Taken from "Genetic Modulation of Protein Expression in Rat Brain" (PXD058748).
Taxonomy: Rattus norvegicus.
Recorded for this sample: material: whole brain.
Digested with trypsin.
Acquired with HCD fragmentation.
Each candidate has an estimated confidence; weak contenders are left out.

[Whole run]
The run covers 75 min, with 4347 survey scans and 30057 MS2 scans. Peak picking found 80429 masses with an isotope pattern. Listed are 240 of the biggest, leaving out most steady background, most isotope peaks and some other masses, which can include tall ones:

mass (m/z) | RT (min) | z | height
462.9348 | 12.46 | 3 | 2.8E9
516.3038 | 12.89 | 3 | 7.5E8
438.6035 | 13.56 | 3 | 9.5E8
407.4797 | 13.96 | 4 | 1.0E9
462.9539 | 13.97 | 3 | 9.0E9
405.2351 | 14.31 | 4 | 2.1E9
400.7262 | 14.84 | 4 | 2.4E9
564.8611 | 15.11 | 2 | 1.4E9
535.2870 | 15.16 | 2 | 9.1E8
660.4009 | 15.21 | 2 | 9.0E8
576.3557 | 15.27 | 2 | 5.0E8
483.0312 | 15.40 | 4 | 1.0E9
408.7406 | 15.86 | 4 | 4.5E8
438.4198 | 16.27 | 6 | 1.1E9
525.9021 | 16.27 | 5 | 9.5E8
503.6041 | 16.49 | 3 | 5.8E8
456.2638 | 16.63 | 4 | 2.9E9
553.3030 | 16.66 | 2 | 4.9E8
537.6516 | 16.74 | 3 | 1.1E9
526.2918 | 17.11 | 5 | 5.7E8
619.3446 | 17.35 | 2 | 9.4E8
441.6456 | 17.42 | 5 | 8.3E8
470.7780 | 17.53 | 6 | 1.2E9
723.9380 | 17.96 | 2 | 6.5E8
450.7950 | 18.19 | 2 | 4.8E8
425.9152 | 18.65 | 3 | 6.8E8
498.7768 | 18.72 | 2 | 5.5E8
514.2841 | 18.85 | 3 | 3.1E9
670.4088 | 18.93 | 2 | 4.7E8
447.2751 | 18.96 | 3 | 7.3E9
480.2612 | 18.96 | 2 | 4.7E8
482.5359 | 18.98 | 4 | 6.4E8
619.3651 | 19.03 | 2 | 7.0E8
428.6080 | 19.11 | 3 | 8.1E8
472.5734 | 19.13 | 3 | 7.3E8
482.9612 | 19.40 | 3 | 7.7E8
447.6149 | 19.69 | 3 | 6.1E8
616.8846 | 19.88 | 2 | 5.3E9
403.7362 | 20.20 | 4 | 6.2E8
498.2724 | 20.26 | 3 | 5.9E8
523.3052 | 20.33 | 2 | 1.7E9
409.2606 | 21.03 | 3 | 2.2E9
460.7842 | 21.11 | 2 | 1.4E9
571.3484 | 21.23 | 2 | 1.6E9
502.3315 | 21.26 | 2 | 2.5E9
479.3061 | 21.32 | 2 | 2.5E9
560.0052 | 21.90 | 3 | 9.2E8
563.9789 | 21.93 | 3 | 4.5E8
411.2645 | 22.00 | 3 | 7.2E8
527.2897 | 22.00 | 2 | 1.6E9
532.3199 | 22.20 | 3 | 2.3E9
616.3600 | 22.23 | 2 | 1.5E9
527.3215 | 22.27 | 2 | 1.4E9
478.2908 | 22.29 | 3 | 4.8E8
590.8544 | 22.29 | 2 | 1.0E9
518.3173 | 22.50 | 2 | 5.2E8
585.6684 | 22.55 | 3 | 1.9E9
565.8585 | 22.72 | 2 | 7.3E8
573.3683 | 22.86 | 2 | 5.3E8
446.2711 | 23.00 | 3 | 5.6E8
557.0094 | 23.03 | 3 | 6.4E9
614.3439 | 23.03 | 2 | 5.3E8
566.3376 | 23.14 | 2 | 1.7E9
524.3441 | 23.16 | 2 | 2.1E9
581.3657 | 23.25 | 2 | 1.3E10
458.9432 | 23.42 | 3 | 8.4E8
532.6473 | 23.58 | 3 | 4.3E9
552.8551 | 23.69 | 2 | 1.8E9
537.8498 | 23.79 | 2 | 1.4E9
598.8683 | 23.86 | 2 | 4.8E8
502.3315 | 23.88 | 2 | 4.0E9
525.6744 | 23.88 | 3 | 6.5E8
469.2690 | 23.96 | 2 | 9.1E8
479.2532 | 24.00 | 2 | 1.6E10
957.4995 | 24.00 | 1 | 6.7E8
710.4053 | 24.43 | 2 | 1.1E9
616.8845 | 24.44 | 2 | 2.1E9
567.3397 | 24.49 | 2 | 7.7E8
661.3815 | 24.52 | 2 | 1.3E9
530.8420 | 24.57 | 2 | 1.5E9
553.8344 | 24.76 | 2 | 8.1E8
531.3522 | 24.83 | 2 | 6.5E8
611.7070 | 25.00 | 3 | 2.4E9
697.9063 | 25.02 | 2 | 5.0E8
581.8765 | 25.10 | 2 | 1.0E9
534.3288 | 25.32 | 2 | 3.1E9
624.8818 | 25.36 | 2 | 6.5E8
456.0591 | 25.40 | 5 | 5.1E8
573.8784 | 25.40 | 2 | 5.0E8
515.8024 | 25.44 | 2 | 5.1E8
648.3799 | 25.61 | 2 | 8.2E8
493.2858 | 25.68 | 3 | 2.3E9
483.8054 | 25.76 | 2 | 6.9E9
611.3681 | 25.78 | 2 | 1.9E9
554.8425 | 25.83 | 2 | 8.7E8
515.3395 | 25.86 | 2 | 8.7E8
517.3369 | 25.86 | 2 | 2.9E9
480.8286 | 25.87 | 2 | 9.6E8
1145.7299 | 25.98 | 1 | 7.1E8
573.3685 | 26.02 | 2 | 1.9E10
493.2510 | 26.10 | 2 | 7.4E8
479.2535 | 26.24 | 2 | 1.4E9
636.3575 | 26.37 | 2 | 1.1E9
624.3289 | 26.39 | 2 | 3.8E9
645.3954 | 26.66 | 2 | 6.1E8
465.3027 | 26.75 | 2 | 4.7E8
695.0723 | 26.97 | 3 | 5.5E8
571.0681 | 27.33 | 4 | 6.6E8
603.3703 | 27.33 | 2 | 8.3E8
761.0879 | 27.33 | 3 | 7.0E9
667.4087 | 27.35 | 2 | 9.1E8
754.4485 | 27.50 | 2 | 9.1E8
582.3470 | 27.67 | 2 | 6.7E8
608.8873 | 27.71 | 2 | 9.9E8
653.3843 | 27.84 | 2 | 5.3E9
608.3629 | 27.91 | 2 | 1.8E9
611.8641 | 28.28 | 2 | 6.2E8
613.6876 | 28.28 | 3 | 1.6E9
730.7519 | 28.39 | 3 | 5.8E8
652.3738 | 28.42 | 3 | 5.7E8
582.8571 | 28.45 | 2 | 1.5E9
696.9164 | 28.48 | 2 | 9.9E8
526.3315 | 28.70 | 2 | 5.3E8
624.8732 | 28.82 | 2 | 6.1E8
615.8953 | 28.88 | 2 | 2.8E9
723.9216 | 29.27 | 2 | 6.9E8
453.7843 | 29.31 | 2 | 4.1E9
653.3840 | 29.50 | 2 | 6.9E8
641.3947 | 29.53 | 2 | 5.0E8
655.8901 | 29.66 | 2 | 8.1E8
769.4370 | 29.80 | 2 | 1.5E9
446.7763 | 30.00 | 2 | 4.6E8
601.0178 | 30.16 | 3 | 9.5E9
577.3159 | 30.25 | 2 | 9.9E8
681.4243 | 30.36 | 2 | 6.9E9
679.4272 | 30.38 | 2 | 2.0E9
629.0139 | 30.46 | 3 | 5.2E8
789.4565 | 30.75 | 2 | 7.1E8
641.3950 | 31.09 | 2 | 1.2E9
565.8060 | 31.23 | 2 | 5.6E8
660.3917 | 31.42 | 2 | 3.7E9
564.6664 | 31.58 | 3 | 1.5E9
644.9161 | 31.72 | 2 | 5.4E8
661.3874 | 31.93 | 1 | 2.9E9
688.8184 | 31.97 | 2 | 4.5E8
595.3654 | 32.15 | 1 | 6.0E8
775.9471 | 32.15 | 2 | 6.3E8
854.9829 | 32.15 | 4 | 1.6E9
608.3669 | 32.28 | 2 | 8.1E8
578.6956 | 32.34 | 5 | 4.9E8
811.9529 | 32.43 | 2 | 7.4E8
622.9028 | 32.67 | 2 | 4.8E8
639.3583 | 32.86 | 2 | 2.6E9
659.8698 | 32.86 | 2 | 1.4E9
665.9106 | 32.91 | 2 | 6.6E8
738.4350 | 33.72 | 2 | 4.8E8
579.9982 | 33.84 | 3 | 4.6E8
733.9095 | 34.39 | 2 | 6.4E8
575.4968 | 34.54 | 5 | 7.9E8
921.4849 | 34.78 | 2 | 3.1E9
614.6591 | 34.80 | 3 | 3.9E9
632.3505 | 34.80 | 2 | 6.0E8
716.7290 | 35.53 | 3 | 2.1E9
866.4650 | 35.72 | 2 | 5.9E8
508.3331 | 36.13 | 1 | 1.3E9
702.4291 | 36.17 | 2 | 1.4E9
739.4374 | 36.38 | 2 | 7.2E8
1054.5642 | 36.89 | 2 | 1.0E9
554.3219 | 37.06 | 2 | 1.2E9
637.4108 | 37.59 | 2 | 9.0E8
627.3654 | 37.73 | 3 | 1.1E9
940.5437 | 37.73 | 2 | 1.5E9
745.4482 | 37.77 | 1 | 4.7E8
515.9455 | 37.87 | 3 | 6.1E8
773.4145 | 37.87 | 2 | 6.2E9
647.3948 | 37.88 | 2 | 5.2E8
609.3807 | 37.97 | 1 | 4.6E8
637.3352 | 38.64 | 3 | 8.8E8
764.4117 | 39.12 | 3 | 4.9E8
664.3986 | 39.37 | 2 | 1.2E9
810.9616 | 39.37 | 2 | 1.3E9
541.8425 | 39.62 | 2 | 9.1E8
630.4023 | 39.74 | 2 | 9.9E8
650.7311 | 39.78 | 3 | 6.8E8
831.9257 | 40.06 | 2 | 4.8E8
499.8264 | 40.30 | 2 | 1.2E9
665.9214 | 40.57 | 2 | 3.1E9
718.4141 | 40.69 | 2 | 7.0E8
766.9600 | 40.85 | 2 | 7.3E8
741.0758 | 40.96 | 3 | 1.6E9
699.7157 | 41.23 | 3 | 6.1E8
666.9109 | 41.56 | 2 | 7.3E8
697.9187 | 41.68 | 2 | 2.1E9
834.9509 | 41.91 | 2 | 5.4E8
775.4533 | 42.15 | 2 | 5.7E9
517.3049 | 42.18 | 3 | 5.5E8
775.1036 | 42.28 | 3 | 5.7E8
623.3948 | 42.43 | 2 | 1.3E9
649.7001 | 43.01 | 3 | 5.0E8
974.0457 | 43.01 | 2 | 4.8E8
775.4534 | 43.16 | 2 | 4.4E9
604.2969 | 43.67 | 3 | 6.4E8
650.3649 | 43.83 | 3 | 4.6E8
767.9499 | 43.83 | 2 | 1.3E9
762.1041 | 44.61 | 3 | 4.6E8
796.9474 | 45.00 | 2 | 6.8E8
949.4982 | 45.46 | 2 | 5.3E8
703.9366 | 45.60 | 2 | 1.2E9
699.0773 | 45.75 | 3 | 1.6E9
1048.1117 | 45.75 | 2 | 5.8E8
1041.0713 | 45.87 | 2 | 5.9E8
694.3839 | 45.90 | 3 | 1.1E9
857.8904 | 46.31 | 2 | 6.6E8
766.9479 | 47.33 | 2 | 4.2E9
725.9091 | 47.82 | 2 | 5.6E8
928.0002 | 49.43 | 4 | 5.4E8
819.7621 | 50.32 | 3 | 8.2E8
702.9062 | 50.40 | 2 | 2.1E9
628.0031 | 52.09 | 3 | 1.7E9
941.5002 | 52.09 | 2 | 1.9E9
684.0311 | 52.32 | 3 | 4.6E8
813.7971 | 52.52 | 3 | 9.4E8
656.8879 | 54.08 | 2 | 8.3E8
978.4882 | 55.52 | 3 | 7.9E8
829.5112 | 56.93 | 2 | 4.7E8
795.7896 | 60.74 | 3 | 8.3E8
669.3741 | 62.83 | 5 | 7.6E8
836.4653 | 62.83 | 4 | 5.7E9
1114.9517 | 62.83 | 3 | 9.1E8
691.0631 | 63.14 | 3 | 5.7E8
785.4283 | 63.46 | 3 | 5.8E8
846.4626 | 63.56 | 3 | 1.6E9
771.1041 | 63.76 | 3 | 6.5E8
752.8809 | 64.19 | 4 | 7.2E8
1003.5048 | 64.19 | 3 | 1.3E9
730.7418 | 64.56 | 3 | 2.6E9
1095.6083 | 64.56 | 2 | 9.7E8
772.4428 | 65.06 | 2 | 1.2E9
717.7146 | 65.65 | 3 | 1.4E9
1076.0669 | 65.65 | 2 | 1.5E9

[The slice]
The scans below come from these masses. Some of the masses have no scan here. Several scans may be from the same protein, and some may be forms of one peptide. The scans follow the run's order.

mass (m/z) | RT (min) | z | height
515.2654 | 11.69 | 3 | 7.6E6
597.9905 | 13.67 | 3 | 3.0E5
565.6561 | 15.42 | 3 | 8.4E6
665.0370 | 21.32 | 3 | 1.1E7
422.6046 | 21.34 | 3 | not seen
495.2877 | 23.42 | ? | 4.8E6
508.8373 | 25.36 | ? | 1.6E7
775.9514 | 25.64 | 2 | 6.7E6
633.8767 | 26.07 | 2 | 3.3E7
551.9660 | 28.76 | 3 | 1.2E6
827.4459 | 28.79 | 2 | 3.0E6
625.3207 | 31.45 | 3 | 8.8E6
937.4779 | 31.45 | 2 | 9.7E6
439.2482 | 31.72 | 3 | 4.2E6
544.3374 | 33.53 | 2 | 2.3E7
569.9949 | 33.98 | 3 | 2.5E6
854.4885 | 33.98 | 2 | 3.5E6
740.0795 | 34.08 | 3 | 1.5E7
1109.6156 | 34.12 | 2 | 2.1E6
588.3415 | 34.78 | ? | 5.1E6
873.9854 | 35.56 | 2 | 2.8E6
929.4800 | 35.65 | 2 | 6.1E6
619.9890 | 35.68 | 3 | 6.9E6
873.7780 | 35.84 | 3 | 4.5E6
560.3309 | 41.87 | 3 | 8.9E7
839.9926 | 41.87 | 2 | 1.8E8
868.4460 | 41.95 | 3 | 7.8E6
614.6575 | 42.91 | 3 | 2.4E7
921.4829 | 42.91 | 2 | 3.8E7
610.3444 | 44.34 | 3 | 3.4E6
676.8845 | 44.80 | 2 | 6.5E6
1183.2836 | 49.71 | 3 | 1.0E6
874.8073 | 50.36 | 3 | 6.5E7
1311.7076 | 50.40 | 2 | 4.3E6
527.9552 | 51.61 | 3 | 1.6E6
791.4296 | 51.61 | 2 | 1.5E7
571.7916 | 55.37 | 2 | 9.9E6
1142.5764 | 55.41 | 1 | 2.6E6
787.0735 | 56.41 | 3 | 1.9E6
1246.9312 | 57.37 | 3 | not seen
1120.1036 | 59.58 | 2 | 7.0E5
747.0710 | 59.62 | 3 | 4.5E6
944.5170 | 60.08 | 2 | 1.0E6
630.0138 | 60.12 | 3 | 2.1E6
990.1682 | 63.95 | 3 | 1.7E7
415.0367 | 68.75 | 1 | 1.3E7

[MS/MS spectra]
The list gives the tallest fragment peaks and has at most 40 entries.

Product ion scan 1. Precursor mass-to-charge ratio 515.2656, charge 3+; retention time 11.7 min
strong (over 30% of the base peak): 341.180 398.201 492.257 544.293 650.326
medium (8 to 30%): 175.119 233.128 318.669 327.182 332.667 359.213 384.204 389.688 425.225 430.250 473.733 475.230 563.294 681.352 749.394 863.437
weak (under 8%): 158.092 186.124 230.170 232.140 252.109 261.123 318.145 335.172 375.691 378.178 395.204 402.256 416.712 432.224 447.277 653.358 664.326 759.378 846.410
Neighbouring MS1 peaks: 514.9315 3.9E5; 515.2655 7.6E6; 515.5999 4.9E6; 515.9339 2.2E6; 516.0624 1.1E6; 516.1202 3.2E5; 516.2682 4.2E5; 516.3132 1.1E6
Best candidate: [TMT6plex]-EANHNVSAPYGR
Est. probability: 0.99
Identified fragments: 544.293: b3; 650.326: y6; 341.180: b4(2+); 398.201: b5(2+); 492.257: y4; 749.394: y7; 475.230: y4-NH3; 430.250: b2; 389.688: b5-NH3(2+); 563.294: y5; 233.128: int PY-CO; 863.437: y8; 332.667: b4-NH3(2+); 681.352: b4; 359.213: b1; 175.119: y1; 261.123: int PY; 653.358: a4; 432.224: y8(2+); 664.326: b4-NH3; 378.178: y3-NH3; 230.170: tag ion; 402.256: a2; 846.410: y8-NH3; 395.204: y3; 318.145: int PYG; 158.092: y1-NH3; 232.140: y2; 252.109: int NH

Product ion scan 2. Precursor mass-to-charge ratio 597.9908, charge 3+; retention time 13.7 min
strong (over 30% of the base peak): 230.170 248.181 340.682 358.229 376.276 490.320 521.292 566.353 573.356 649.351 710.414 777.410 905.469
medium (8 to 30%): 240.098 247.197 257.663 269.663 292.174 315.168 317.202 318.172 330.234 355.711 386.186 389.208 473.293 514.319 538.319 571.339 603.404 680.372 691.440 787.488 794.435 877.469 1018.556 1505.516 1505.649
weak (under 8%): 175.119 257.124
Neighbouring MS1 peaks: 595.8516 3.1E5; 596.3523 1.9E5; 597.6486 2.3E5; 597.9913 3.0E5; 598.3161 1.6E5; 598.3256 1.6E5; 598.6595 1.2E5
Best candidate: [TMT6plex]-QYQQQIHM[Oxidation]NK[TMT6plex]
Est. probability: 0.99
Identified fragments: 230.170: tag ion; 490.320: y2; 573.356: y3-CH4SO; 376.276: y1; 521.292: b2; 777.410: b4; 649.351: b3; 905.469: b5; 358.229: b1; 710.414: y4-CH4SO; 1018.556: b6; 330.234: a1; 473.293: y2-NH3; 877.469: a5

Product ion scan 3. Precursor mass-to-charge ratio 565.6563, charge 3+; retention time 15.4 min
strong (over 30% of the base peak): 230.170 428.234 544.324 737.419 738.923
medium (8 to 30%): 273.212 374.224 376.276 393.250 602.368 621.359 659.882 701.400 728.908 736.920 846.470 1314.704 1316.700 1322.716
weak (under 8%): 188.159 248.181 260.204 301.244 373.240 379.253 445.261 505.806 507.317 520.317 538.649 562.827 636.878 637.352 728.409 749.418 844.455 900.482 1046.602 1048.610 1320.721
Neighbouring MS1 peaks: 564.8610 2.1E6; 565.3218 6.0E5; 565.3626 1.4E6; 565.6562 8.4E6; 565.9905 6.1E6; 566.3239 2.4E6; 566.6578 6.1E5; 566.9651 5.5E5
Best candidate: [TMT6plex]-M[Oxidation]DK[TMT6plex]PQNMK[TMT6plex]
Est. probability: 0.99
Identified fragments: 544.324: p-CH4SO(3+); 230.170: tag ion; 428.234: b2-CH4SO; 602.368: y6(2+); 846.470: y5; 376.276: y1; 621.359: y3; 659.882: y7(2+); 507.317: y2; 749.418: y4

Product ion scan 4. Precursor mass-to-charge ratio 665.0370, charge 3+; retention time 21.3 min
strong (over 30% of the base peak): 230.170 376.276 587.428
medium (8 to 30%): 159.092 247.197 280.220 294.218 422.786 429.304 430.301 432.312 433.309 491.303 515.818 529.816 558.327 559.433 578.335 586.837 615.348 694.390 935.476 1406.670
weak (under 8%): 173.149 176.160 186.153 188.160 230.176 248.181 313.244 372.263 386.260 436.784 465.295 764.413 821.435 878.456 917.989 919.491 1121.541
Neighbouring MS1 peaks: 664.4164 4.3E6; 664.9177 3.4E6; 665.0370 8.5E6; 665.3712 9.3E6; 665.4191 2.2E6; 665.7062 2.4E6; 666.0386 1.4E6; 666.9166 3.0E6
Best candidate: [TMT6plex]-K[TMT6plex]PSTGEGGGWSDK[TMT6plex]
Est. probability: 0.99
Identified fragments: 230.170: tag ion; 376.276: y1; 587.428: b1; 578.335: y3; 159.092: imm(W); 1406.670: y12; 559.433: a1; 586.837: b8(2+); 529.816: b6(2+); 935.476: y7; 615.348: b9(2+); 294.218: b1(2+); 491.303: y2; 558.327: b7(2+); 465.295: b5(2+); 1121.541: y9; 821.435: y5; 878.456: y6; 764.413: y4; 436.784: b4(2+); 386.260: b3(2+)

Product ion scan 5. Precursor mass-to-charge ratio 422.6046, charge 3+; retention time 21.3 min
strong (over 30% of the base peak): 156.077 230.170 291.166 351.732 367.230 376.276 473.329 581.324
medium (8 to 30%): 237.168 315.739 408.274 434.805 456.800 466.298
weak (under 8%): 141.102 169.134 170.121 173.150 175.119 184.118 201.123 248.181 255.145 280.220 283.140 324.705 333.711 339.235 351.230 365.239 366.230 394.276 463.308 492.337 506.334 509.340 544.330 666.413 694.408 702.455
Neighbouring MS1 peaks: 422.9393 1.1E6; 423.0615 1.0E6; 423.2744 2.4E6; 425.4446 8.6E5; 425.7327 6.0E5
Best candidate: [TMT6plex]-HVDIVPK[TMT6plex]
Est. probability: 0.99
Identified fragments: 581.324: b3; 473.329: y2; 291.166: b3(2+); 230.170: tag ion; 376.276: y1; 367.230: b1; 466.298: b2; 237.168: y2(2+); 694.408: b4; 339.235: a1; 666.413: a4; 184.118: b1(2+)

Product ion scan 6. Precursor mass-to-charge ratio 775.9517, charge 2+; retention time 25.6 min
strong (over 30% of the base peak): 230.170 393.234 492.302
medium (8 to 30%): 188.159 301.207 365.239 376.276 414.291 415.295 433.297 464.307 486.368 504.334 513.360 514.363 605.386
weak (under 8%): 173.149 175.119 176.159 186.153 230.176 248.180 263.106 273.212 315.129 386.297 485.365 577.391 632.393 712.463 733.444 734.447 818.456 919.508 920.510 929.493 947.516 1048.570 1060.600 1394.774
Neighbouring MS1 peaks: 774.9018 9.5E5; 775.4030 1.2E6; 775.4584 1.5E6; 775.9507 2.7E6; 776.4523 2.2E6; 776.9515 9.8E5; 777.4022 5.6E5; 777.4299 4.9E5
Best candidate: [TMT6plex]-YVLQGEQAGK[TMT6plex]
Est. probability: 0.99
Identified fragments: 230.170: tag ion; 393.234: b1; 492.302: b2; 365.239: a1; 605.386: b3; 433.297: y2; 464.307: a2; 504.334: y3; 376.276: y1; 818.456: y6; 733.444: b4; 632.393: y4; 929.493: y7-NH3; 919.508: b6; 577.391: a3; 315.129: int QGE

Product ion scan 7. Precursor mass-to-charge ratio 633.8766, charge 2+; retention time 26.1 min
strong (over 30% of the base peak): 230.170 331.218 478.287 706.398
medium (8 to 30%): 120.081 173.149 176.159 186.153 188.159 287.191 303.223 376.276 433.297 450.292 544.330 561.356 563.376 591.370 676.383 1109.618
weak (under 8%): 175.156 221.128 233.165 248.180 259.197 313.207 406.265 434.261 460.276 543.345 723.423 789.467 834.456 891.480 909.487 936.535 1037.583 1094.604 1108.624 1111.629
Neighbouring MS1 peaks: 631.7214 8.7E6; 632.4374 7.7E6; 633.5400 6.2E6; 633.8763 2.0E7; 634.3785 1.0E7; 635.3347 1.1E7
Best candidate: [TMT6plex]-TFIDQGK[TMT6plex]
Est. probability: 0.99
Identified fragments: 230.170: tag ion; 331.218: b1; 706.398: b4; 478.287: b2; 561.356: y3; 303.223: a1; 433.297: y2; 450.292: a2; 676.383: y4; 376.276: y1; 544.330: y3-NH3; 120.081: imm(F); 591.370: b3; 563.376: a3; 936.535: y6; 460.276: b2-H2O; 789.467: y5; 543.345: y3-H2O; 834.456: b5; 891.480: b6

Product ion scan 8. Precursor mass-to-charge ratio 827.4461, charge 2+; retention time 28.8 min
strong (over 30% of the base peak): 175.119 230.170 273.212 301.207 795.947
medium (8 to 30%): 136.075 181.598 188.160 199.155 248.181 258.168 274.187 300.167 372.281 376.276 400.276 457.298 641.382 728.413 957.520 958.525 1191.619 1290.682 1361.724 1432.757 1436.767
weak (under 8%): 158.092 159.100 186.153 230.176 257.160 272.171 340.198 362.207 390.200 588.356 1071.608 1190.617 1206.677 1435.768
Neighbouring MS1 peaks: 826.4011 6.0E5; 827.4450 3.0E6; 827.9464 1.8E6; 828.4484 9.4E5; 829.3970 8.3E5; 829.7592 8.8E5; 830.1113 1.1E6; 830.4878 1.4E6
Best candidate: [TMT6plex]-AVGPSSTQLYM[Oxidation]VR
Est. probability: 0.99
Identified fragments: 230.170: tag ion; 301.207: b1; 273.212: a1; 175.119: y1; 400.276: b2; 457.298: b3; 372.281: a2; 958.525: b8 13C; 274.187: y2; 957.520: b8; 136.075: imm(Y); 641.382: b5; 728.413: b6; 158.092: y1-NH3; 257.160: y2-NH3; 1190.617: y11-CH4SO

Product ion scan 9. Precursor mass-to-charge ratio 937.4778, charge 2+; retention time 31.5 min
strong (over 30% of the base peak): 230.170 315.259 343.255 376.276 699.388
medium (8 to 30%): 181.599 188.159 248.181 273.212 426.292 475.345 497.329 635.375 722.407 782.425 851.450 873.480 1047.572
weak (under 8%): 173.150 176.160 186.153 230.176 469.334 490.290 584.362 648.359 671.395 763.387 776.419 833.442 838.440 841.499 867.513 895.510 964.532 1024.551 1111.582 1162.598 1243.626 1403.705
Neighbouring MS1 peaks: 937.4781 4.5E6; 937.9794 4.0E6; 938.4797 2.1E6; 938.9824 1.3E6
Best candidate: [TMT6plex]-LM[Oxidation]ASDM[Oxidation]IESC[Carbamidomethyl]VK[TMT6plex]
Est. probability: 0.99
Identified fragments: 230.170: tag ion; 699.388: b5-CH4SO; 315.259: a1; 376.276: y1; 343.255: b1; 722.407: y4; 635.375: y3; 426.292: b2-CH4SO; 475.345: y2; 497.329: b3-CH4SO; 1047.572: y7-CH4SO; 851.450: y5; 584.362: b4-CH4SO; 490.290: b2; 763.387: b5; 964.532: y6; 833.442: y5-H2O; 1162.598: y8-CH4SO; 648.359: b4

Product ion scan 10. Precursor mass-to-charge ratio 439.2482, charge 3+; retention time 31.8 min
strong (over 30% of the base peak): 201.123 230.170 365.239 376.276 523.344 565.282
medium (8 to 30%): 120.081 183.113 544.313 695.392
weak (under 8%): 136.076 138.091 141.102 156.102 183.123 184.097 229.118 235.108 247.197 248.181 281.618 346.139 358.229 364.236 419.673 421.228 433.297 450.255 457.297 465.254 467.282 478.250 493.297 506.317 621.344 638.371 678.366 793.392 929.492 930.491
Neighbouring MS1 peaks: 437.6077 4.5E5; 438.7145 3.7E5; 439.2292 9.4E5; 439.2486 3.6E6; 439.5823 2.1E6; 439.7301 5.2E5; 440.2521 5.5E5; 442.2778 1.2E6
Best candidate: [TMT6plex]-DLYGDFK[TMT6plex]
Est. probability: 0.95
Identified fragments: 376.276: y1; 523.344: y2; 230.170: tag ion; 120.081: imm(F); 695.392: y4; 638.371: y3; 136.076: imm(Y); 506.317: y2-NH3; 621.344: b3; 678.366: b4; 793.392: b5

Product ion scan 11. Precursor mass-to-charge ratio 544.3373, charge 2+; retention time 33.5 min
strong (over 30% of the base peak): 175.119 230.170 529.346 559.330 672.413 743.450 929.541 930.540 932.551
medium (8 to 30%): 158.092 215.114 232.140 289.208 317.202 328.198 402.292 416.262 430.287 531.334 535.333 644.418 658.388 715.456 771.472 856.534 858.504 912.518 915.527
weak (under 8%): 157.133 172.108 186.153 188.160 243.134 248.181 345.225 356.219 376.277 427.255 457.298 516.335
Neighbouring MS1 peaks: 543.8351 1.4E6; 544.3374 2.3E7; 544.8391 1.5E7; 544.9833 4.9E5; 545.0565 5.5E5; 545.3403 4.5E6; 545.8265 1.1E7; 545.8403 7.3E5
Best candidate: [TMT6plex]-SLELAIGR
Est. probability: 0.99
Identified fragments: 743.450: b5; 559.330: b3; 672.413: b4; 175.119: y1; 230.170: tag ion; 529.346: y5; 317.202: b1; 430.287: b2; 215.114: y2-NH3; 158.092: y1-NH3; 771.472: y7; 658.388: y6; 535.333: p-H2O(2+); 856.534: b6; 531.334: a3; 232.140: y2; 328.198: y3-NH3; 416.262: y4; 644.418: a4; 715.456: a5; 289.208: a1; 402.292: a2; 345.225: y3; 243.134: int LE; 356.219: int LEL; 427.255: int LELA

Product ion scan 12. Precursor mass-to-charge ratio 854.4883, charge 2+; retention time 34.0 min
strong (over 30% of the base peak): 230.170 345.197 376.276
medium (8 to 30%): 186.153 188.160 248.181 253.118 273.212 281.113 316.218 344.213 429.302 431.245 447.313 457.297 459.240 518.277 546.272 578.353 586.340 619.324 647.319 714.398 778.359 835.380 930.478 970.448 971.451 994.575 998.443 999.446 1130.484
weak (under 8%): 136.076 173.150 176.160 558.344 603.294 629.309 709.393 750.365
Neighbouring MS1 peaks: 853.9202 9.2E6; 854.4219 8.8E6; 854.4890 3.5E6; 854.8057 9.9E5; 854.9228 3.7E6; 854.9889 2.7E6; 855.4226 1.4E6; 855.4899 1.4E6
Best candidate: [TMT6plex]-NLEQPSSFTVK[TMT6plex]
Est. probability: 0.99
Identified fragments: 230.170: tag ion; 376.276: y1; 344.213: b1; 586.340: b3; 457.297: b2; 429.302: a2; 714.398: b4; 994.575: y7; 316.218: a1; 558.344: a3
Further peaks fit a co-eluting peptide: [TMT6plex]-DNSTMGYMMAK[TMT6plex] [z=2] - 447.313: y2; 459.240: b2; 546.272: b3; 578.353: y3; 647.319: b4; 709.393: y4; 778.359: b5; 835.380: b6; 998.443: b7

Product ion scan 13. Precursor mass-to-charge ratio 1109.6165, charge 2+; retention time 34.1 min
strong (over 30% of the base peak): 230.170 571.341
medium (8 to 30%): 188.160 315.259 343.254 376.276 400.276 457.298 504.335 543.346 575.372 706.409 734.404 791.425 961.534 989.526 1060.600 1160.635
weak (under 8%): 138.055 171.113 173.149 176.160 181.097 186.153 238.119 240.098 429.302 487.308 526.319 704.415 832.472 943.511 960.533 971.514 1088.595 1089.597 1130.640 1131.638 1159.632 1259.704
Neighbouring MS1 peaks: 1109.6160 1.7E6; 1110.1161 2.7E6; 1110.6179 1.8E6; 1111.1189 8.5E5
Best candidate: [TMT6plex]-LGGNYGPTVAVQQEAQK[TMT6plex]
Est. probability: 0.99
Identified fragments: 230.170: tag ion; 571.341: b4; 376.276: y1; 706.409: a5; 791.425: b6; 343.254: b1; 315.259: a1; 734.404: b5; 575.372: y3; 543.346: a4; 504.335: y2; 457.298: b3; 400.276: b2; 1060.600: a9; 961.534: a8; 989.526: b8; 1160.635: b10 13C; 1159.632: b10; 1089.597: b9 13C; 704.415: y4; 1088.595: b9; 943.511: y6-NH3; 971.514: b8-H2O; 171.113: int VA; 1131.638: a10; 1130.640: y8; 487.308: y2-NH3; 429.302: a3; 960.533: y6; 832.472: y5

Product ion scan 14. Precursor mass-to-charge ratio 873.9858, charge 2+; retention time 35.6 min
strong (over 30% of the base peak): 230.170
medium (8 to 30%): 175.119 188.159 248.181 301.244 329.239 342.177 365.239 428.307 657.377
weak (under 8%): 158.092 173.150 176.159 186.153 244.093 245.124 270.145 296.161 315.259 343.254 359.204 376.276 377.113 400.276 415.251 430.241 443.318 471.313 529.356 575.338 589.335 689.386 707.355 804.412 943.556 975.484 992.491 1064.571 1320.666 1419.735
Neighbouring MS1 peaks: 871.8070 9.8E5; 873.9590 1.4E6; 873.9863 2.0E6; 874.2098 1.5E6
Best candidate: [TMT6plex]-VVTC[Carbamidomethyl]DTSVLIAPSR
Est. probability: 0.99
Identified fragments: 230.170: tag ion; 329.239: b1; 301.244: a1; 175.119: y1; 428.307: b2; 342.177: y3-NH3; 943.556: y9; 359.204: y3; 158.092: y1-NH3; 804.412: b5; 430.241: y4; 245.124: y2-NH3; 377.113: int TC[Carbamidomethyl]D; 992.491: b7; 529.356: b3; 689.386: b4

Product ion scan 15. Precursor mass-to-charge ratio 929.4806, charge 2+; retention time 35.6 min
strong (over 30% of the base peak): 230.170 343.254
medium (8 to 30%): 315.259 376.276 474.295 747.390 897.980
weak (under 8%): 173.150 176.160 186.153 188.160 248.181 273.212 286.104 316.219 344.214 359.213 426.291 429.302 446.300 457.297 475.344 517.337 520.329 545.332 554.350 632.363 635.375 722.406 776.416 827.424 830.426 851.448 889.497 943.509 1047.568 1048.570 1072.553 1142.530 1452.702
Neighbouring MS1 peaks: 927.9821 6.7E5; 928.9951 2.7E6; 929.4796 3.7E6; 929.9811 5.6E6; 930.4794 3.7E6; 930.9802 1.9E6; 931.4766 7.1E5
Relative to scan 9, the neutral mass is about 15.99 Da lighter. The peaks in common include that scan's b1, y1, y2, y3, y4 and y5. Shifted by that mass: scan 9's b2 to 474.295, b4 to 632.363, b5 to 747.390.
Best candidate: [TMT6plex]-LMASDM[Oxidation]IESC[Carbamidomethyl]VK[TMT6plex]
Est. probability: 0.99
Identified fragments: 230.170: tag ion; 343.254: b1; 376.276: y1; 315.259: a1; 747.390: b5; 474.295: b2; 722.406: y4; 545.332: b3; 475.344: y2; 830.426: b6-CH4SO; 635.375: y3; 517.337: a3; 446.300: a2; 1048.570: y7-CH4SO 13C; 851.448: y5; 632.363: b4; 1047.568: y7-CH4SO; 1072.553: b8-CH4SO; 943.509: b7-CH4SO

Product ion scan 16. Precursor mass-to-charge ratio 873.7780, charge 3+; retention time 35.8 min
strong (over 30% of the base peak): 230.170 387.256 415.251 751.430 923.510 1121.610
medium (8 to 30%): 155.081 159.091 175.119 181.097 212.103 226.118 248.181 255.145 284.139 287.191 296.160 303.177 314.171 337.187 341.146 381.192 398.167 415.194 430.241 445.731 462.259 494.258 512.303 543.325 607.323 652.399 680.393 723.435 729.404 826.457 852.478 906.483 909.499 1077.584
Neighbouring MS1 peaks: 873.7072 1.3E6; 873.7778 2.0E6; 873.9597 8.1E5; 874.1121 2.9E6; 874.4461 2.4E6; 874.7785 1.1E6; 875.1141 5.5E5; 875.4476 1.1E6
Best candidate: [TMT6plex]-GQPPAATGPGADGQPTPPWITM[Oxidation]AR
Est. probability: 0.90
Identified fragments: 415.251: b2; 1121.610: y10-CH4SO; 230.170: tag ion; 387.256: a2; 923.510: y8-CH4SO; 751.430: b6; 680.393: b5; 341.146: int PGAD; 826.457: y7-CH4SO; 175.119: y1; 287.191: b1; 155.081: int GP; 512.303: b3; 909.499: b8; 852.478: b7; 284.139: int PW; 652.399: a5; 543.325: y5-CH4SO; 430.241: y4-CH4SO; 462.259: y8-CH4SO(2+); 226.118: int QP; 398.167: int DGQP; 607.323: y5; 729.404: y6-CH4SO; 381.192: int PPW; 159.091: imm(W); 296.160: int PTP; 212.103: int GPG; 337.187: int PPAA; 723.435: a6; 445.731: y7(2+); 494.258: y8(2+)

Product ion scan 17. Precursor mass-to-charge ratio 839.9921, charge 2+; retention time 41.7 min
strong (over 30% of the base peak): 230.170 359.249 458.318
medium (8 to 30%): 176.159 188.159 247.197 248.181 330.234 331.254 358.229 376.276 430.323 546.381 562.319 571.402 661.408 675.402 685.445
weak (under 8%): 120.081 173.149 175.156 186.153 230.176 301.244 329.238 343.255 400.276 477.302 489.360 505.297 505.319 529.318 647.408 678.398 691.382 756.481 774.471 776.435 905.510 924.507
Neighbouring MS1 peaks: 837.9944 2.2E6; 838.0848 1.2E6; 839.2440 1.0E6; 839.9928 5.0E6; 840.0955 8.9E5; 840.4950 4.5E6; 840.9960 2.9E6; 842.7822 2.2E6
Best candidate: [TMT6plex]-QFGIVTIGEEK[TMT6plex]
Est. probability: 0.99
Identified fragments: 230.170: tag ion; 359.249: y1-NH3; 376.276: y1; 358.229: b1; 562.319: b3; 330.234: a1; 675.402: b4; 647.408: a4; 120.081: imm(F); 691.382: y4; 774.471: b5; 505.297: b2; 505.319: y2; 905.510: y6; 477.302: a2

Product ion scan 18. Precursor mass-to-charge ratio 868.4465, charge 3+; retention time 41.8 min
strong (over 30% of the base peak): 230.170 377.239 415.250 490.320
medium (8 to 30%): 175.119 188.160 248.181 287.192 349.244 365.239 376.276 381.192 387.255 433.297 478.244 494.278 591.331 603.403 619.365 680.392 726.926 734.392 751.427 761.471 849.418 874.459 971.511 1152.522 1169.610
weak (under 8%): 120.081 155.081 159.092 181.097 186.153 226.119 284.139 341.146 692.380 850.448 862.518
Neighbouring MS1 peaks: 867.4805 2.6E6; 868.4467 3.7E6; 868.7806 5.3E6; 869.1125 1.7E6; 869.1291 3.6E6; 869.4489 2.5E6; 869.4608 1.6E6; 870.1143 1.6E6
Compared with scan 16, the neutral mass is about 15.99 Da lighter. Shared peaks include scan 16's b1, b2, b5, b6 and y1. Moved by the same mass: scan 16's y5 to 591.331.
Best candidate: [TMT6plex]-GQPPAATGPGADGQPTPPWITMAR
Est. probability: 0.90
Identified fragments: 230.170: tag ion; 415.250: b2; 1169.610: y10; 680.392: b5; 971.511: y8; 591.331: y5; 874.459: y7; 387.255: a2; 751.427: b6; 175.119: y1; 287.192: b1; 381.192: int PPW; 478.244: y4; 494.278: int PPWI; 226.119: int PGA; 341.146: int PGAD; 692.380: int PTPPWI; 159.092: imm(W)

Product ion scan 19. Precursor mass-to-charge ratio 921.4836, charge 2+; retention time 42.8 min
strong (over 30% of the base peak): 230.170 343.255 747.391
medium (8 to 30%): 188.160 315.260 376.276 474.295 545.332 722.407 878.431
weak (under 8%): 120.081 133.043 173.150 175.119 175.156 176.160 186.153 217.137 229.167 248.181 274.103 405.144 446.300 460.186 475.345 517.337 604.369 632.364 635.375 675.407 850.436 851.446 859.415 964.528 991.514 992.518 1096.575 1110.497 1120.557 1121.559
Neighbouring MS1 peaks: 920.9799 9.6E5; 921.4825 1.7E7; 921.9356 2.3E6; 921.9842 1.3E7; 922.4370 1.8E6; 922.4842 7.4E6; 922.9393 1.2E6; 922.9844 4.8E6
Against scan 15, the neutral mass is about 15.99 Da lighter. Recurring here: that scan's b3, b4, b5, y1, y2, y3, y4 and y5.
Best candidate: [TMT6plex]-LMASDMIESC[Carbamidomethyl]VK[TMT6plex]
Est. probability: 0.99
Identified fragments: 230.170: tag ion; 747.391: b5; 343.255: b1; 315.260: a1; 474.295: b2; 376.276: y1; 878.431: b6; 545.332: b3; 722.407: y4; 475.345: y2; 446.300: a2; 851.446: y5; 992.518: b7 13C; 632.364: b4; 991.514: b7; 635.375: y3; 405.144: int MASD; 517.337: a3; 964.528: y6; 274.103: int ASD; 1120.557: b8; 850.436: a6; 604.369: a4; 133.043: imm(C(cam))

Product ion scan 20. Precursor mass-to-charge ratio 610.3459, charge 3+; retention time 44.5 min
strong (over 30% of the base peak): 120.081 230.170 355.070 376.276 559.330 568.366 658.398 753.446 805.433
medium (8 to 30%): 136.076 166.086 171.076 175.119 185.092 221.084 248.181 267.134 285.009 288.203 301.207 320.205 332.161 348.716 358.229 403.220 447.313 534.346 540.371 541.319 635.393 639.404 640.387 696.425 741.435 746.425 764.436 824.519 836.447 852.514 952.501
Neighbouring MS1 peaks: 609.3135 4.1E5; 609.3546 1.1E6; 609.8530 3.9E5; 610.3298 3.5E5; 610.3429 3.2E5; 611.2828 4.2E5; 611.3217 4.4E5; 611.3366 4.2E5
Best candidate: [TMT6plex]-ELSVM[Oxidation]FIETSAK[TMT6plex]
Est. probability: 0.90
Identified fragments: 230.170: tag ion; 658.398: b4; 120.081: imm(F); 376.276: y1; 805.433: b5; 559.330: b3; 447.313: y2; 635.393: y4; 534.346: y3; 764.436: y5; 741.435: b5-CH4SO; 952.501: b6; 640.387: b4-H2O; 541.319: b3-H2O; 746.425: y5-H2O

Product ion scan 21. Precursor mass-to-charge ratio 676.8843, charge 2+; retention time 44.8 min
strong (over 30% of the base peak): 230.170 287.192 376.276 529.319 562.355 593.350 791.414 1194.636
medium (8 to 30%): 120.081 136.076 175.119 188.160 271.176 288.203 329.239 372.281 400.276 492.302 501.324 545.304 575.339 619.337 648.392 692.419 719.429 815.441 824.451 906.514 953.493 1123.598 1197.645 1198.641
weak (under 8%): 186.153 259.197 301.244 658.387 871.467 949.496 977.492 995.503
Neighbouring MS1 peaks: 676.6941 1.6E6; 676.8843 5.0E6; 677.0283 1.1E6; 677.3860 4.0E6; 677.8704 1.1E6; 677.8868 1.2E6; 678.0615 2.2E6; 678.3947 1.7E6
Best candidate: [TMT6plex]-GIEFDWK[TMT6plex]
Est. probability: 0.95
Identified fragments: 791.414: b5; 230.170: tag ion; 562.355: y2; 529.319: b3; 287.192: b1; 376.276: y1; 372.281: a2; 400.276: b2; 120.081: imm(F); 824.451: y4; 953.493: y5; 501.324: a3; 977.492: b6; 949.496: a6; 259.197: a1

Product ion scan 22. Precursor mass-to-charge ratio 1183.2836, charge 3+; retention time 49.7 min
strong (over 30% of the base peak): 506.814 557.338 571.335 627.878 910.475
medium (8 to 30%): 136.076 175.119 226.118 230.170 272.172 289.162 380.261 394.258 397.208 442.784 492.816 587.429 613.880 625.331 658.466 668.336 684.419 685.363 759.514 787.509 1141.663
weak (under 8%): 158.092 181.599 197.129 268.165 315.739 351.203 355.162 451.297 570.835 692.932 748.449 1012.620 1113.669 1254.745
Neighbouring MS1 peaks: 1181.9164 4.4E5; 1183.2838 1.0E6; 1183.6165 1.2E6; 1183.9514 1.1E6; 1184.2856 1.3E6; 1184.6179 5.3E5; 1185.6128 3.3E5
Best candidate: [TMT6plex]-K[TMT6plex]AEPQELLQLDGYTVDYTDPQPGLEGGR
Est. probability: 0.90
Identified fragments: 571.335: b6(2+); 910.475: y9; 627.878: b7(2+); 506.814: b5(2+); 685.363: y7; 394.258: b3(2+); 787.509: b3; 230.170: tag ion; 684.419: b8(2+); 587.429: b1; 1141.663: b6; 289.162: y3; 226.118: int PQ; 668.336: y7-NH3; 175.119: y1; 397.208: int PGLE; 136.076: imm(Y); 442.784: b4(2+); 658.466: b2; 759.514: a3; 268.165: int PGL; 1012.620: b5; 1113.669: a6; 355.162: int EPQ; 748.449: b9(2+); 1254.745: b7; 158.092: y1-NH3

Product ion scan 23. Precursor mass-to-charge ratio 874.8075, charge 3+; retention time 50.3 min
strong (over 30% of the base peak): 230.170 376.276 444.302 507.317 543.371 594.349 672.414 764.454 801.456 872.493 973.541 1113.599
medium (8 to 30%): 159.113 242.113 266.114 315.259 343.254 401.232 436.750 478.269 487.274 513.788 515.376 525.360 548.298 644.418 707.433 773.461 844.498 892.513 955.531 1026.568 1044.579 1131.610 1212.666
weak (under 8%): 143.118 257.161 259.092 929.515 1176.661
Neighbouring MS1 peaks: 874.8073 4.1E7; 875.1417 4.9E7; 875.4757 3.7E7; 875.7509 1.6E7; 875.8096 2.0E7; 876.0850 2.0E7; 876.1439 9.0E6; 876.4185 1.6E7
Best candidate: [TMT6plex]-LTVEEATASVSEGGGLQGISMK[TMT6plex]
Est. probability: 0.99
Identified fragments: 801.456: b5; 594.349: y3; 672.414: b4; 872.493: b6; 230.170: tag ion; 376.276: y1; 764.454: y5; 543.371: b3; 1113.599: b9-H2O; 444.302: b2; 507.317: y2; 973.541: b7; 955.531: b7-H2O; 343.254: b1; 1131.610: b9; 892.513: y6; 1044.579: b8; 773.461: a5; 1026.568: b8-H2O; 707.433: y4; 515.376: a3; 315.259: a1; 644.418: a4; 844.498: a6; 525.360: b3-H2O; 1212.666: b10-H2O; 1176.661: y10; 259.092: int EE

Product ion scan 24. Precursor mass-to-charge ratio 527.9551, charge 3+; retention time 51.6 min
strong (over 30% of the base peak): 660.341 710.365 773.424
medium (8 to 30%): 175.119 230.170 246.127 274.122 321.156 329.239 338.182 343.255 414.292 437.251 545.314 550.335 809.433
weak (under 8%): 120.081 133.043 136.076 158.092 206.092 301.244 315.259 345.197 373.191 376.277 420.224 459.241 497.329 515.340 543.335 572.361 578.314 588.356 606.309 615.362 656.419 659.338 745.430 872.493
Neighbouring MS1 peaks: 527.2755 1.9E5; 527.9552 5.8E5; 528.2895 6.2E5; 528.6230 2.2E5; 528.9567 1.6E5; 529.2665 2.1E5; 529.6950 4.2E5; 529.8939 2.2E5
Best candidate: [TMT6plex]-VTDDLVC[Carbamidomethyl]LVYR
Est. probability: 0.99
Identified fragments: 660.341: b4; 710.365: y5; 773.424: b5; 437.251: y3; 246.127: int C[Carbamidomethyl]L-CO; 550.335: y4; 230.170: tag ion; 175.119: y1; 545.314: b3; 321.156: y2-NH3; 809.433: y6; 274.122: int C[Carbamidomethyl]L; 338.182: y2; 329.239: b1; 373.191: int LVC[Carbamidomethyl]; 872.493: b6; 136.076: imm(Y); 745.430: a5; 158.092: y1-NH3; 301.244: a1; 133.043: imm(C(cam)); 420.224: y3-NH3

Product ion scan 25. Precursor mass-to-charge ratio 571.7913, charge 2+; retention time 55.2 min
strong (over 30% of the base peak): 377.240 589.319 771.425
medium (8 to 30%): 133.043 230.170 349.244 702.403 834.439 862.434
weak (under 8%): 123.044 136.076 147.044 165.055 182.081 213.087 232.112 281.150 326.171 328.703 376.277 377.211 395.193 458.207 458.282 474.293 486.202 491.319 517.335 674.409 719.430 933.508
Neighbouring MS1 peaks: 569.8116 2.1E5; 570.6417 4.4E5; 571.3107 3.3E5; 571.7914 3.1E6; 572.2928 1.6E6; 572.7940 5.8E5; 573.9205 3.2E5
Best candidate: [TMT6plex]-FPDLC[Carbamidomethyl]VY
Est. probability: 0.99
Identified fragments: 589.319: b3; 377.240: b1; 702.403: b4; 834.439: a5; 862.434: b5; 230.170: tag ion; 349.244: a1; 133.043: imm(C(cam)); 136.076: imm(Y); 182.081: y1; 674.409: a4; 281.150: y2; 213.087: int PD; 326.171: int PDL; 474.293: b2; 486.202: int PDLC[Carbamidomethyl]

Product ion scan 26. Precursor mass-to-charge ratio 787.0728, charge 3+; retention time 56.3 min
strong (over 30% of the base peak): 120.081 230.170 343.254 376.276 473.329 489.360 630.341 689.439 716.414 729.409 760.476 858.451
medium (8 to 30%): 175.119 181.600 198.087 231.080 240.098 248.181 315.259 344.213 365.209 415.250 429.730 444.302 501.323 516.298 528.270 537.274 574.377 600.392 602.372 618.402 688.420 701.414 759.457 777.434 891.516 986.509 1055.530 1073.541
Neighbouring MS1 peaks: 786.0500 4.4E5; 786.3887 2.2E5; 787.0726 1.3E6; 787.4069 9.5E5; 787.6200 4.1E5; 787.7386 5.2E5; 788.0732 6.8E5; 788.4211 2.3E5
Best candidate: [TMT6plex]-NATNVEQSFM[Oxidation]TMAAEIK[TMT6plex]
Est. probability: 0.90
Not ruled out: [TMT6plex]-NATNVEQSFMTM[Oxidation]AAEIK[TMT6plex] - 0.10
Same sequence; the site is what is uncertain.
Identified fragments for the first candidate: 230.170: tag ion; 376.276: y1; 630.341: b4; 858.451: b6; 729.409: b5; 489.360: y2; 120.081: imm(F); 689.439: y4; 760.476: y5; 618.402: y3; 986.509: b7; 1055.530: b8-H2O; 516.298: b3; 1073.541: b8; 701.414: a5; 415.250: b2; 344.213: b1; 891.516: y6; 600.392: y3-H2O

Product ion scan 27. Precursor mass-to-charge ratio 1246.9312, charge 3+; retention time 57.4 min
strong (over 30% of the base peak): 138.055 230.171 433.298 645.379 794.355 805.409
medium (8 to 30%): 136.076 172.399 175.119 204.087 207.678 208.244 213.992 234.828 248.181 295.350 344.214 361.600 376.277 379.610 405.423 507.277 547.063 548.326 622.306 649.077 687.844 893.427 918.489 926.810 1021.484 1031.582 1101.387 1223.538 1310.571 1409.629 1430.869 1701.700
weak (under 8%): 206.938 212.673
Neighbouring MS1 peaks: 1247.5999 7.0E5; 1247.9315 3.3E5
Best candidate: [TMT6plex]-NYDGDVQSDSVAQGYGSLGMM[Oxidation]TSVLIC[Carbamidomethyl]PDGK[TMT6plex]
Est. probability: 0.55
Not ruled out: [TMT6plex]-NYDGDVQSDSVAQGYGSLGM[Oxidation]MTSVLIC[Carbamidomethyl]PDGK[TMT6plex] - 0.45
Same sequence; the site is what is uncertain.
Identified fragments for the first candidate: 794.355: b5; 433.298: y2; 230.171: tag ion; 645.379: y4; 805.409: y5; 893.427: b6; 622.306: b3; 376.277: y1; 1031.582: y7; 1223.538: b9; 1310.571: b10; 344.214: b1; 507.277: b2; 918.489: y6; 136.076: imm(Y); 548.326: y3; 1021.484: b7

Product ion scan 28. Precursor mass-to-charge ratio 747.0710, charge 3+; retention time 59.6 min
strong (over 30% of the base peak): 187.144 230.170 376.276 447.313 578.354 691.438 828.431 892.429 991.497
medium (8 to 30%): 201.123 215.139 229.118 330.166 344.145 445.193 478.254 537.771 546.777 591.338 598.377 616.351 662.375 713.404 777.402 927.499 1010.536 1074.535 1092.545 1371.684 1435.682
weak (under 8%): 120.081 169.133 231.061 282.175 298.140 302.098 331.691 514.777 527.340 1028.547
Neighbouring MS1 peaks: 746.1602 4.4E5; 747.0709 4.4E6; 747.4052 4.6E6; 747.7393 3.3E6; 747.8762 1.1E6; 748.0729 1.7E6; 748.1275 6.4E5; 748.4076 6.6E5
Best candidate: [TMT6plex]-M[Oxidation]TLADDVTLDDLIMAK[TMT6plex]
Est. probability: 0.99
Identified fragments: 578.354: y3; 892.429: b6; 447.313: y2; 376.276: y1; 828.431: b6-CH4SO; 691.438: y4; 991.497: b7; 230.170: tag ion; 187.144: int TL-CO; 1074.535: b8-H2O; 591.338: b3; 662.375: b4; 777.402: b5; 344.145: int LDD; 1092.545: b8; 927.499: b7-CH4SO; 445.193: int TLDD; 713.404: b5-CH4SO; 478.254: b2; 215.139: int TL; 330.166: int TLD; 598.377: b4-CH4SO; 201.123: int VT; 229.118: int LD; 1435.682: b11; 1371.684: b11-CH4SO; 302.098: int ADD; 1028.547: b8-CH4SO; 527.340: b3-CH4SO; 231.061: int DD

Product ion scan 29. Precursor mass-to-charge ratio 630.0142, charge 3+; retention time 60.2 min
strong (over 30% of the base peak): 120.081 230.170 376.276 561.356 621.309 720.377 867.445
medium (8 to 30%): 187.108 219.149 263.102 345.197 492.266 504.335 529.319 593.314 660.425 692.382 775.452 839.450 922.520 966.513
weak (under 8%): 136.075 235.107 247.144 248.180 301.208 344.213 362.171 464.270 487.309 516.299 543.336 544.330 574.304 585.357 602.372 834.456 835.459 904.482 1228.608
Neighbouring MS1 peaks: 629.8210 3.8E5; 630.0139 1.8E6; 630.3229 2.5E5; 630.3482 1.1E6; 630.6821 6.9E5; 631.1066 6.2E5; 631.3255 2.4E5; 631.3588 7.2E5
Best candidate: [TMT6plex]-DFEVFVFDVGQK[TMT6plex]
Est. probability: 0.99
Identified fragments: 720.377: b4; 621.309: b3; 120.081: imm(F); 561.356: y3; 867.445: b5; 376.276: y1; 230.170: tag ion; 504.335: y2; 660.425: y4; 692.382: a4; 966.513: b6; 839.450: a5; 593.314: a3; 775.452: y5; 492.266: b2; 345.197: b1; 219.149: int VF-CO; 263.102: int FD; 922.520: y6; 544.330: y3-NH3; 487.309: y2-NH3; 1228.608: b8; 362.171: int VFD; 464.270: a2; 235.107: int FD-CO; 247.144: int VF

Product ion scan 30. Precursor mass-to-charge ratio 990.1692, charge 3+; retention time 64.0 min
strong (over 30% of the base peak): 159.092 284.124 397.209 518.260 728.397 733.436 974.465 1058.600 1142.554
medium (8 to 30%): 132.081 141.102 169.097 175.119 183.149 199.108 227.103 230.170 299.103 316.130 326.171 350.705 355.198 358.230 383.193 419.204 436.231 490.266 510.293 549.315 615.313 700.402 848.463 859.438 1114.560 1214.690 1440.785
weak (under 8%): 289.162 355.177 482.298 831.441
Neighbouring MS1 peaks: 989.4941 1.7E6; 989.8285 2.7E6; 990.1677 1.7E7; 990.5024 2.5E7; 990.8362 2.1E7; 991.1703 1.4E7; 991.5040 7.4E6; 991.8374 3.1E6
Best candidate: [TMT6plex]-QC[Carbamidomethyl]PIMDPAWEAPEGVPIDAIIFGGR
Est. probability: 0.99
Identified fragments: 974.465: b6; 1058.600: y10; 159.092: imm(W); 733.436: y7; 518.260: b2; 284.124: int DPA; 728.397: b4; 1142.554: b8; 397.209: int PIDA; 227.103: int PE; 1440.785: y14; 326.171: int PID; 859.438: b5; 358.230: b1; 700.402: a4; 230.170: tag ion; 199.108: int PE-CO; 490.266: a2; 510.293: int PIDAI; 1114.560: a8; 1214.690: y12; 436.231: y4; 848.463: y8; 549.315: y5; 316.130: int WE; 383.193: int PEGV; 169.097: int PA; 175.119: y1; 419.204: y4-NH3; 615.313: b3; 141.102: int PA-CO; 289.162: y3; 355.177: int PAW; 831.441: y8-NH3

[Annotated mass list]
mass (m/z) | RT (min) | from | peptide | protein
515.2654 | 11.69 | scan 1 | [TMT6plex]-EANHNVSAPYGR | Cyfip2
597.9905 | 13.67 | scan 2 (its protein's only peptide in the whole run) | [TMT6plex]-QYQQQIHM[Oxidation]NK[TMT6plex] | Hdac9 (rests on one peptide)
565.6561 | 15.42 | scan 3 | [TMT6plex]-M[Oxidation]DK[TMT6plex]PQNMK[TMT6plex] | Cadps
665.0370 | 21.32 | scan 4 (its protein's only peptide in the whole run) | [TMT6plex]-K[TMT6plex]PSTGEGGGWSDK[TMT6plex] | Cd99l4 (rests on one peptide)
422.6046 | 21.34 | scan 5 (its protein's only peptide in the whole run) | [TMT6plex]-HVDIVPK[TMT6plex] | Epg5 (rests on one peptide)
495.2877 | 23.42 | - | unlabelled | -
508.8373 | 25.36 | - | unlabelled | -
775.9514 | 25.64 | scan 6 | [TMT6plex]-YVLQGEQAGK[TMT6plex] | Cdh5
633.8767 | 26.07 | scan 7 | [TMT6plex]-TFIDQGK[TMT6plex] | Ak3
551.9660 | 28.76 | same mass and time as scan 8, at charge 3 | [TMT6plex]-AVGPSSTQLYM[Oxidation]VR | a variant or close relative of Cyfip2
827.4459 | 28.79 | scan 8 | [TMT6plex]-AVGPSSTQLYM[Oxidation]VR | a variant or close relative of Cyfip2
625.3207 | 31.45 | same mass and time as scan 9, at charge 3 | [TMT6plex]-LM[Oxidation]ASDM[Oxidation]IESC[Carbamidomethyl]VK[TMT6plex] | Cadps
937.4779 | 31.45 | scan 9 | [TMT6plex]-LM[Oxidation]ASDM[Oxidation]IESC[Carbamidomethyl]VK[TMT6plex] | Cadps
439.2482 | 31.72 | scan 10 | [TMT6plex]-DLYGDFK[TMT6plex] | Gpm6a
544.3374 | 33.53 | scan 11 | [TMT6plex]-SLELAIGR | a variant or close relative of Cyfip2
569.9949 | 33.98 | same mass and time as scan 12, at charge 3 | [TMT6plex]-NLEQPSSFTVK[TMT6plex] | Cdh5
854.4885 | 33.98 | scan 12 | [TMT6plex]-NLEQPSSFTVK[TMT6plex] | Cdh5
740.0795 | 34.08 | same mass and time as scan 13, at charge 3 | [TMT6plex]-LGGNYGPTVAVQQEAQK[TMT6plex] | Bcat2
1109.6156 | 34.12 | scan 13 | [TMT6plex]-LGGNYGPTVAVQQEAQK[TMT6plex] | Bcat2
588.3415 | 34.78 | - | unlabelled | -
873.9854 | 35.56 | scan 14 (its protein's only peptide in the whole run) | [TMT6plex]-VVTC[Carbamidomethyl]DTSVLIAPSR | Fam8a1 (rests on one peptide)
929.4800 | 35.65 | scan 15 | [TMT6plex]-LMASDM[Oxidation]IESC[Carbamidomethyl]VK[TMT6plex] | Cadps
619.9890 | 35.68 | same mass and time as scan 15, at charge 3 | [TMT6plex]-LMASDM[Oxidation]IESC[Carbamidomethyl]VK[TMT6plex] | Cadps
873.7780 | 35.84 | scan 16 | [TMT6plex]-GQPPAATGPGADGQPTPPWITM[Oxidation]AR | Cracdl
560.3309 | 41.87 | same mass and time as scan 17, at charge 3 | [TMT6plex]-QFGIVTIGEEK[TMT6plex] | Gpm6a
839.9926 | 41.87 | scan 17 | [TMT6plex]-QFGIVTIGEEK[TMT6plex] | Gpm6a
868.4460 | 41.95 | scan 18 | [TMT6plex]-GQPPAATGPGADGQPTPPWITMAR | Cracdl
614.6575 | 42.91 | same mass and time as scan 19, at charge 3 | [TMT6plex]-LMASDMIESC[Carbamidomethyl]VK[TMT6plex] | Cadps
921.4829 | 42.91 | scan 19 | [TMT6plex]-LMASDMIESC[Carbamidomethyl]VK[TMT6plex] | Cadps
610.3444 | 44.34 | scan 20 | [TMT6plex]-ELSVM[Oxidation]FIETSAK[TMT6plex] | a variant or close relative of Rab1A
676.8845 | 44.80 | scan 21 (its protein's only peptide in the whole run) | [TMT6plex]-GIEFDWK[TMT6plex] | Tmem147 (rests on one peptide)
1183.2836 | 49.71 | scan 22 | [TMT6plex]-K[TMT6plex]AEPQELLQLDGYTVDYTDPQPGLEGGR | Cadps
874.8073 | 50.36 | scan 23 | [TMT6plex]-LTVEEATASVSEGGGLQGISMK[TMT6plex] | a variant or close relative of Cadps
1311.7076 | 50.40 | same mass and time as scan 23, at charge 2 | [TMT6plex]-LTVEEATASVSEGGGLQGISMK[TMT6plex] | a variant or close relative of Cadps
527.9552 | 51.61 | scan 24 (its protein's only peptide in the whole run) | [TMT6plex]-VTDDLVC[Carbamidomethyl]LVYR | Srp9 (rests on one peptide)
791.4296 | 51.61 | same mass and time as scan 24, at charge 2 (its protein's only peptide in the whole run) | [TMT6plex]-VTDDLVC[Carbamidomethyl]LVYR | Srp9 (rests on one peptide)
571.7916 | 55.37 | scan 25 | [TMT6plex]-FPDLC[Carbamidomethyl]VY | Efr3a
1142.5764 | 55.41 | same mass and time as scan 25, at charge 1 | [TMT6plex]-FPDLC[Carbamidomethyl]VY | Efr3a
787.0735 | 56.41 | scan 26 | [TMT6plex]-NATNVEQSFM[Oxidation]TMAAEIK[TMT6plex] (site uncertain) | Rab1A
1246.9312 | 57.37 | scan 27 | [TMT6plex]-NYDGDVQSDSVAQGYGSLGMM[Oxidation]TSVLIC[Carbamidomethyl]PDGK[TMT6plex] (site uncertain) | Idh1
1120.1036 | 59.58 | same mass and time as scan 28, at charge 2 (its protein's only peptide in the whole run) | [TMT6plex]-M[Oxidation]TLADDVTLDDLIMAK[TMT6plex] | Psmc1 (rests on one peptide)
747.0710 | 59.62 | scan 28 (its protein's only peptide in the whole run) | [TMT6plex]-M[Oxidation]TLADDVTLDDLIMAK[TMT6plex] | Psmc1 (rests on one peptide)
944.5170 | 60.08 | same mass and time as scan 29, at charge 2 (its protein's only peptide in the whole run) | [TMT6plex]-DFEVFVFDVGQK[TMT6plex] | Ctbs (rests on one peptide)
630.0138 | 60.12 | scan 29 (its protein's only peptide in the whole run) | [TMT6plex]-DFEVFVFDVGQK[TMT6plex] | Ctbs (rests on one peptide)
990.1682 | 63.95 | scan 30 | [TMT6plex]-QC[Carbamidomethyl]PIMDPAWEAPEGVPIDAIIFGGR | Pck2
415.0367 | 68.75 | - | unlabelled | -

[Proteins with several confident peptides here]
- Scans 1, 8 and 11: 3 peptides of Cytoplasmic FMR1-interacting protein (Cyfip2, A0A0G2JT63) or of its close relatives.
- Scans 3, 9, 15, 19, 22 and 23: 4 peptides of Calcium-dependent secretion activator 1 (Cadps, Q62717) or of its close relatives.
- Scans 6 and 12: 2 peptides of Cadherin-5 (Cdh5, F1M7E5). These scans cover residues 72-81 and 120-130 of its 777 residues.
- Scans 10 and 17: 2 peptides of Neuronal membrane glycoprotein M6-a (Gpm6a, Q812E9). These scans cover residues 112-118 and 179-189 of its 278 residues.
- Scans 20 and 26: 2 peptides of Ras-related protein Rab-1A (Rab1A, Q6NYB7) or of its close relatives.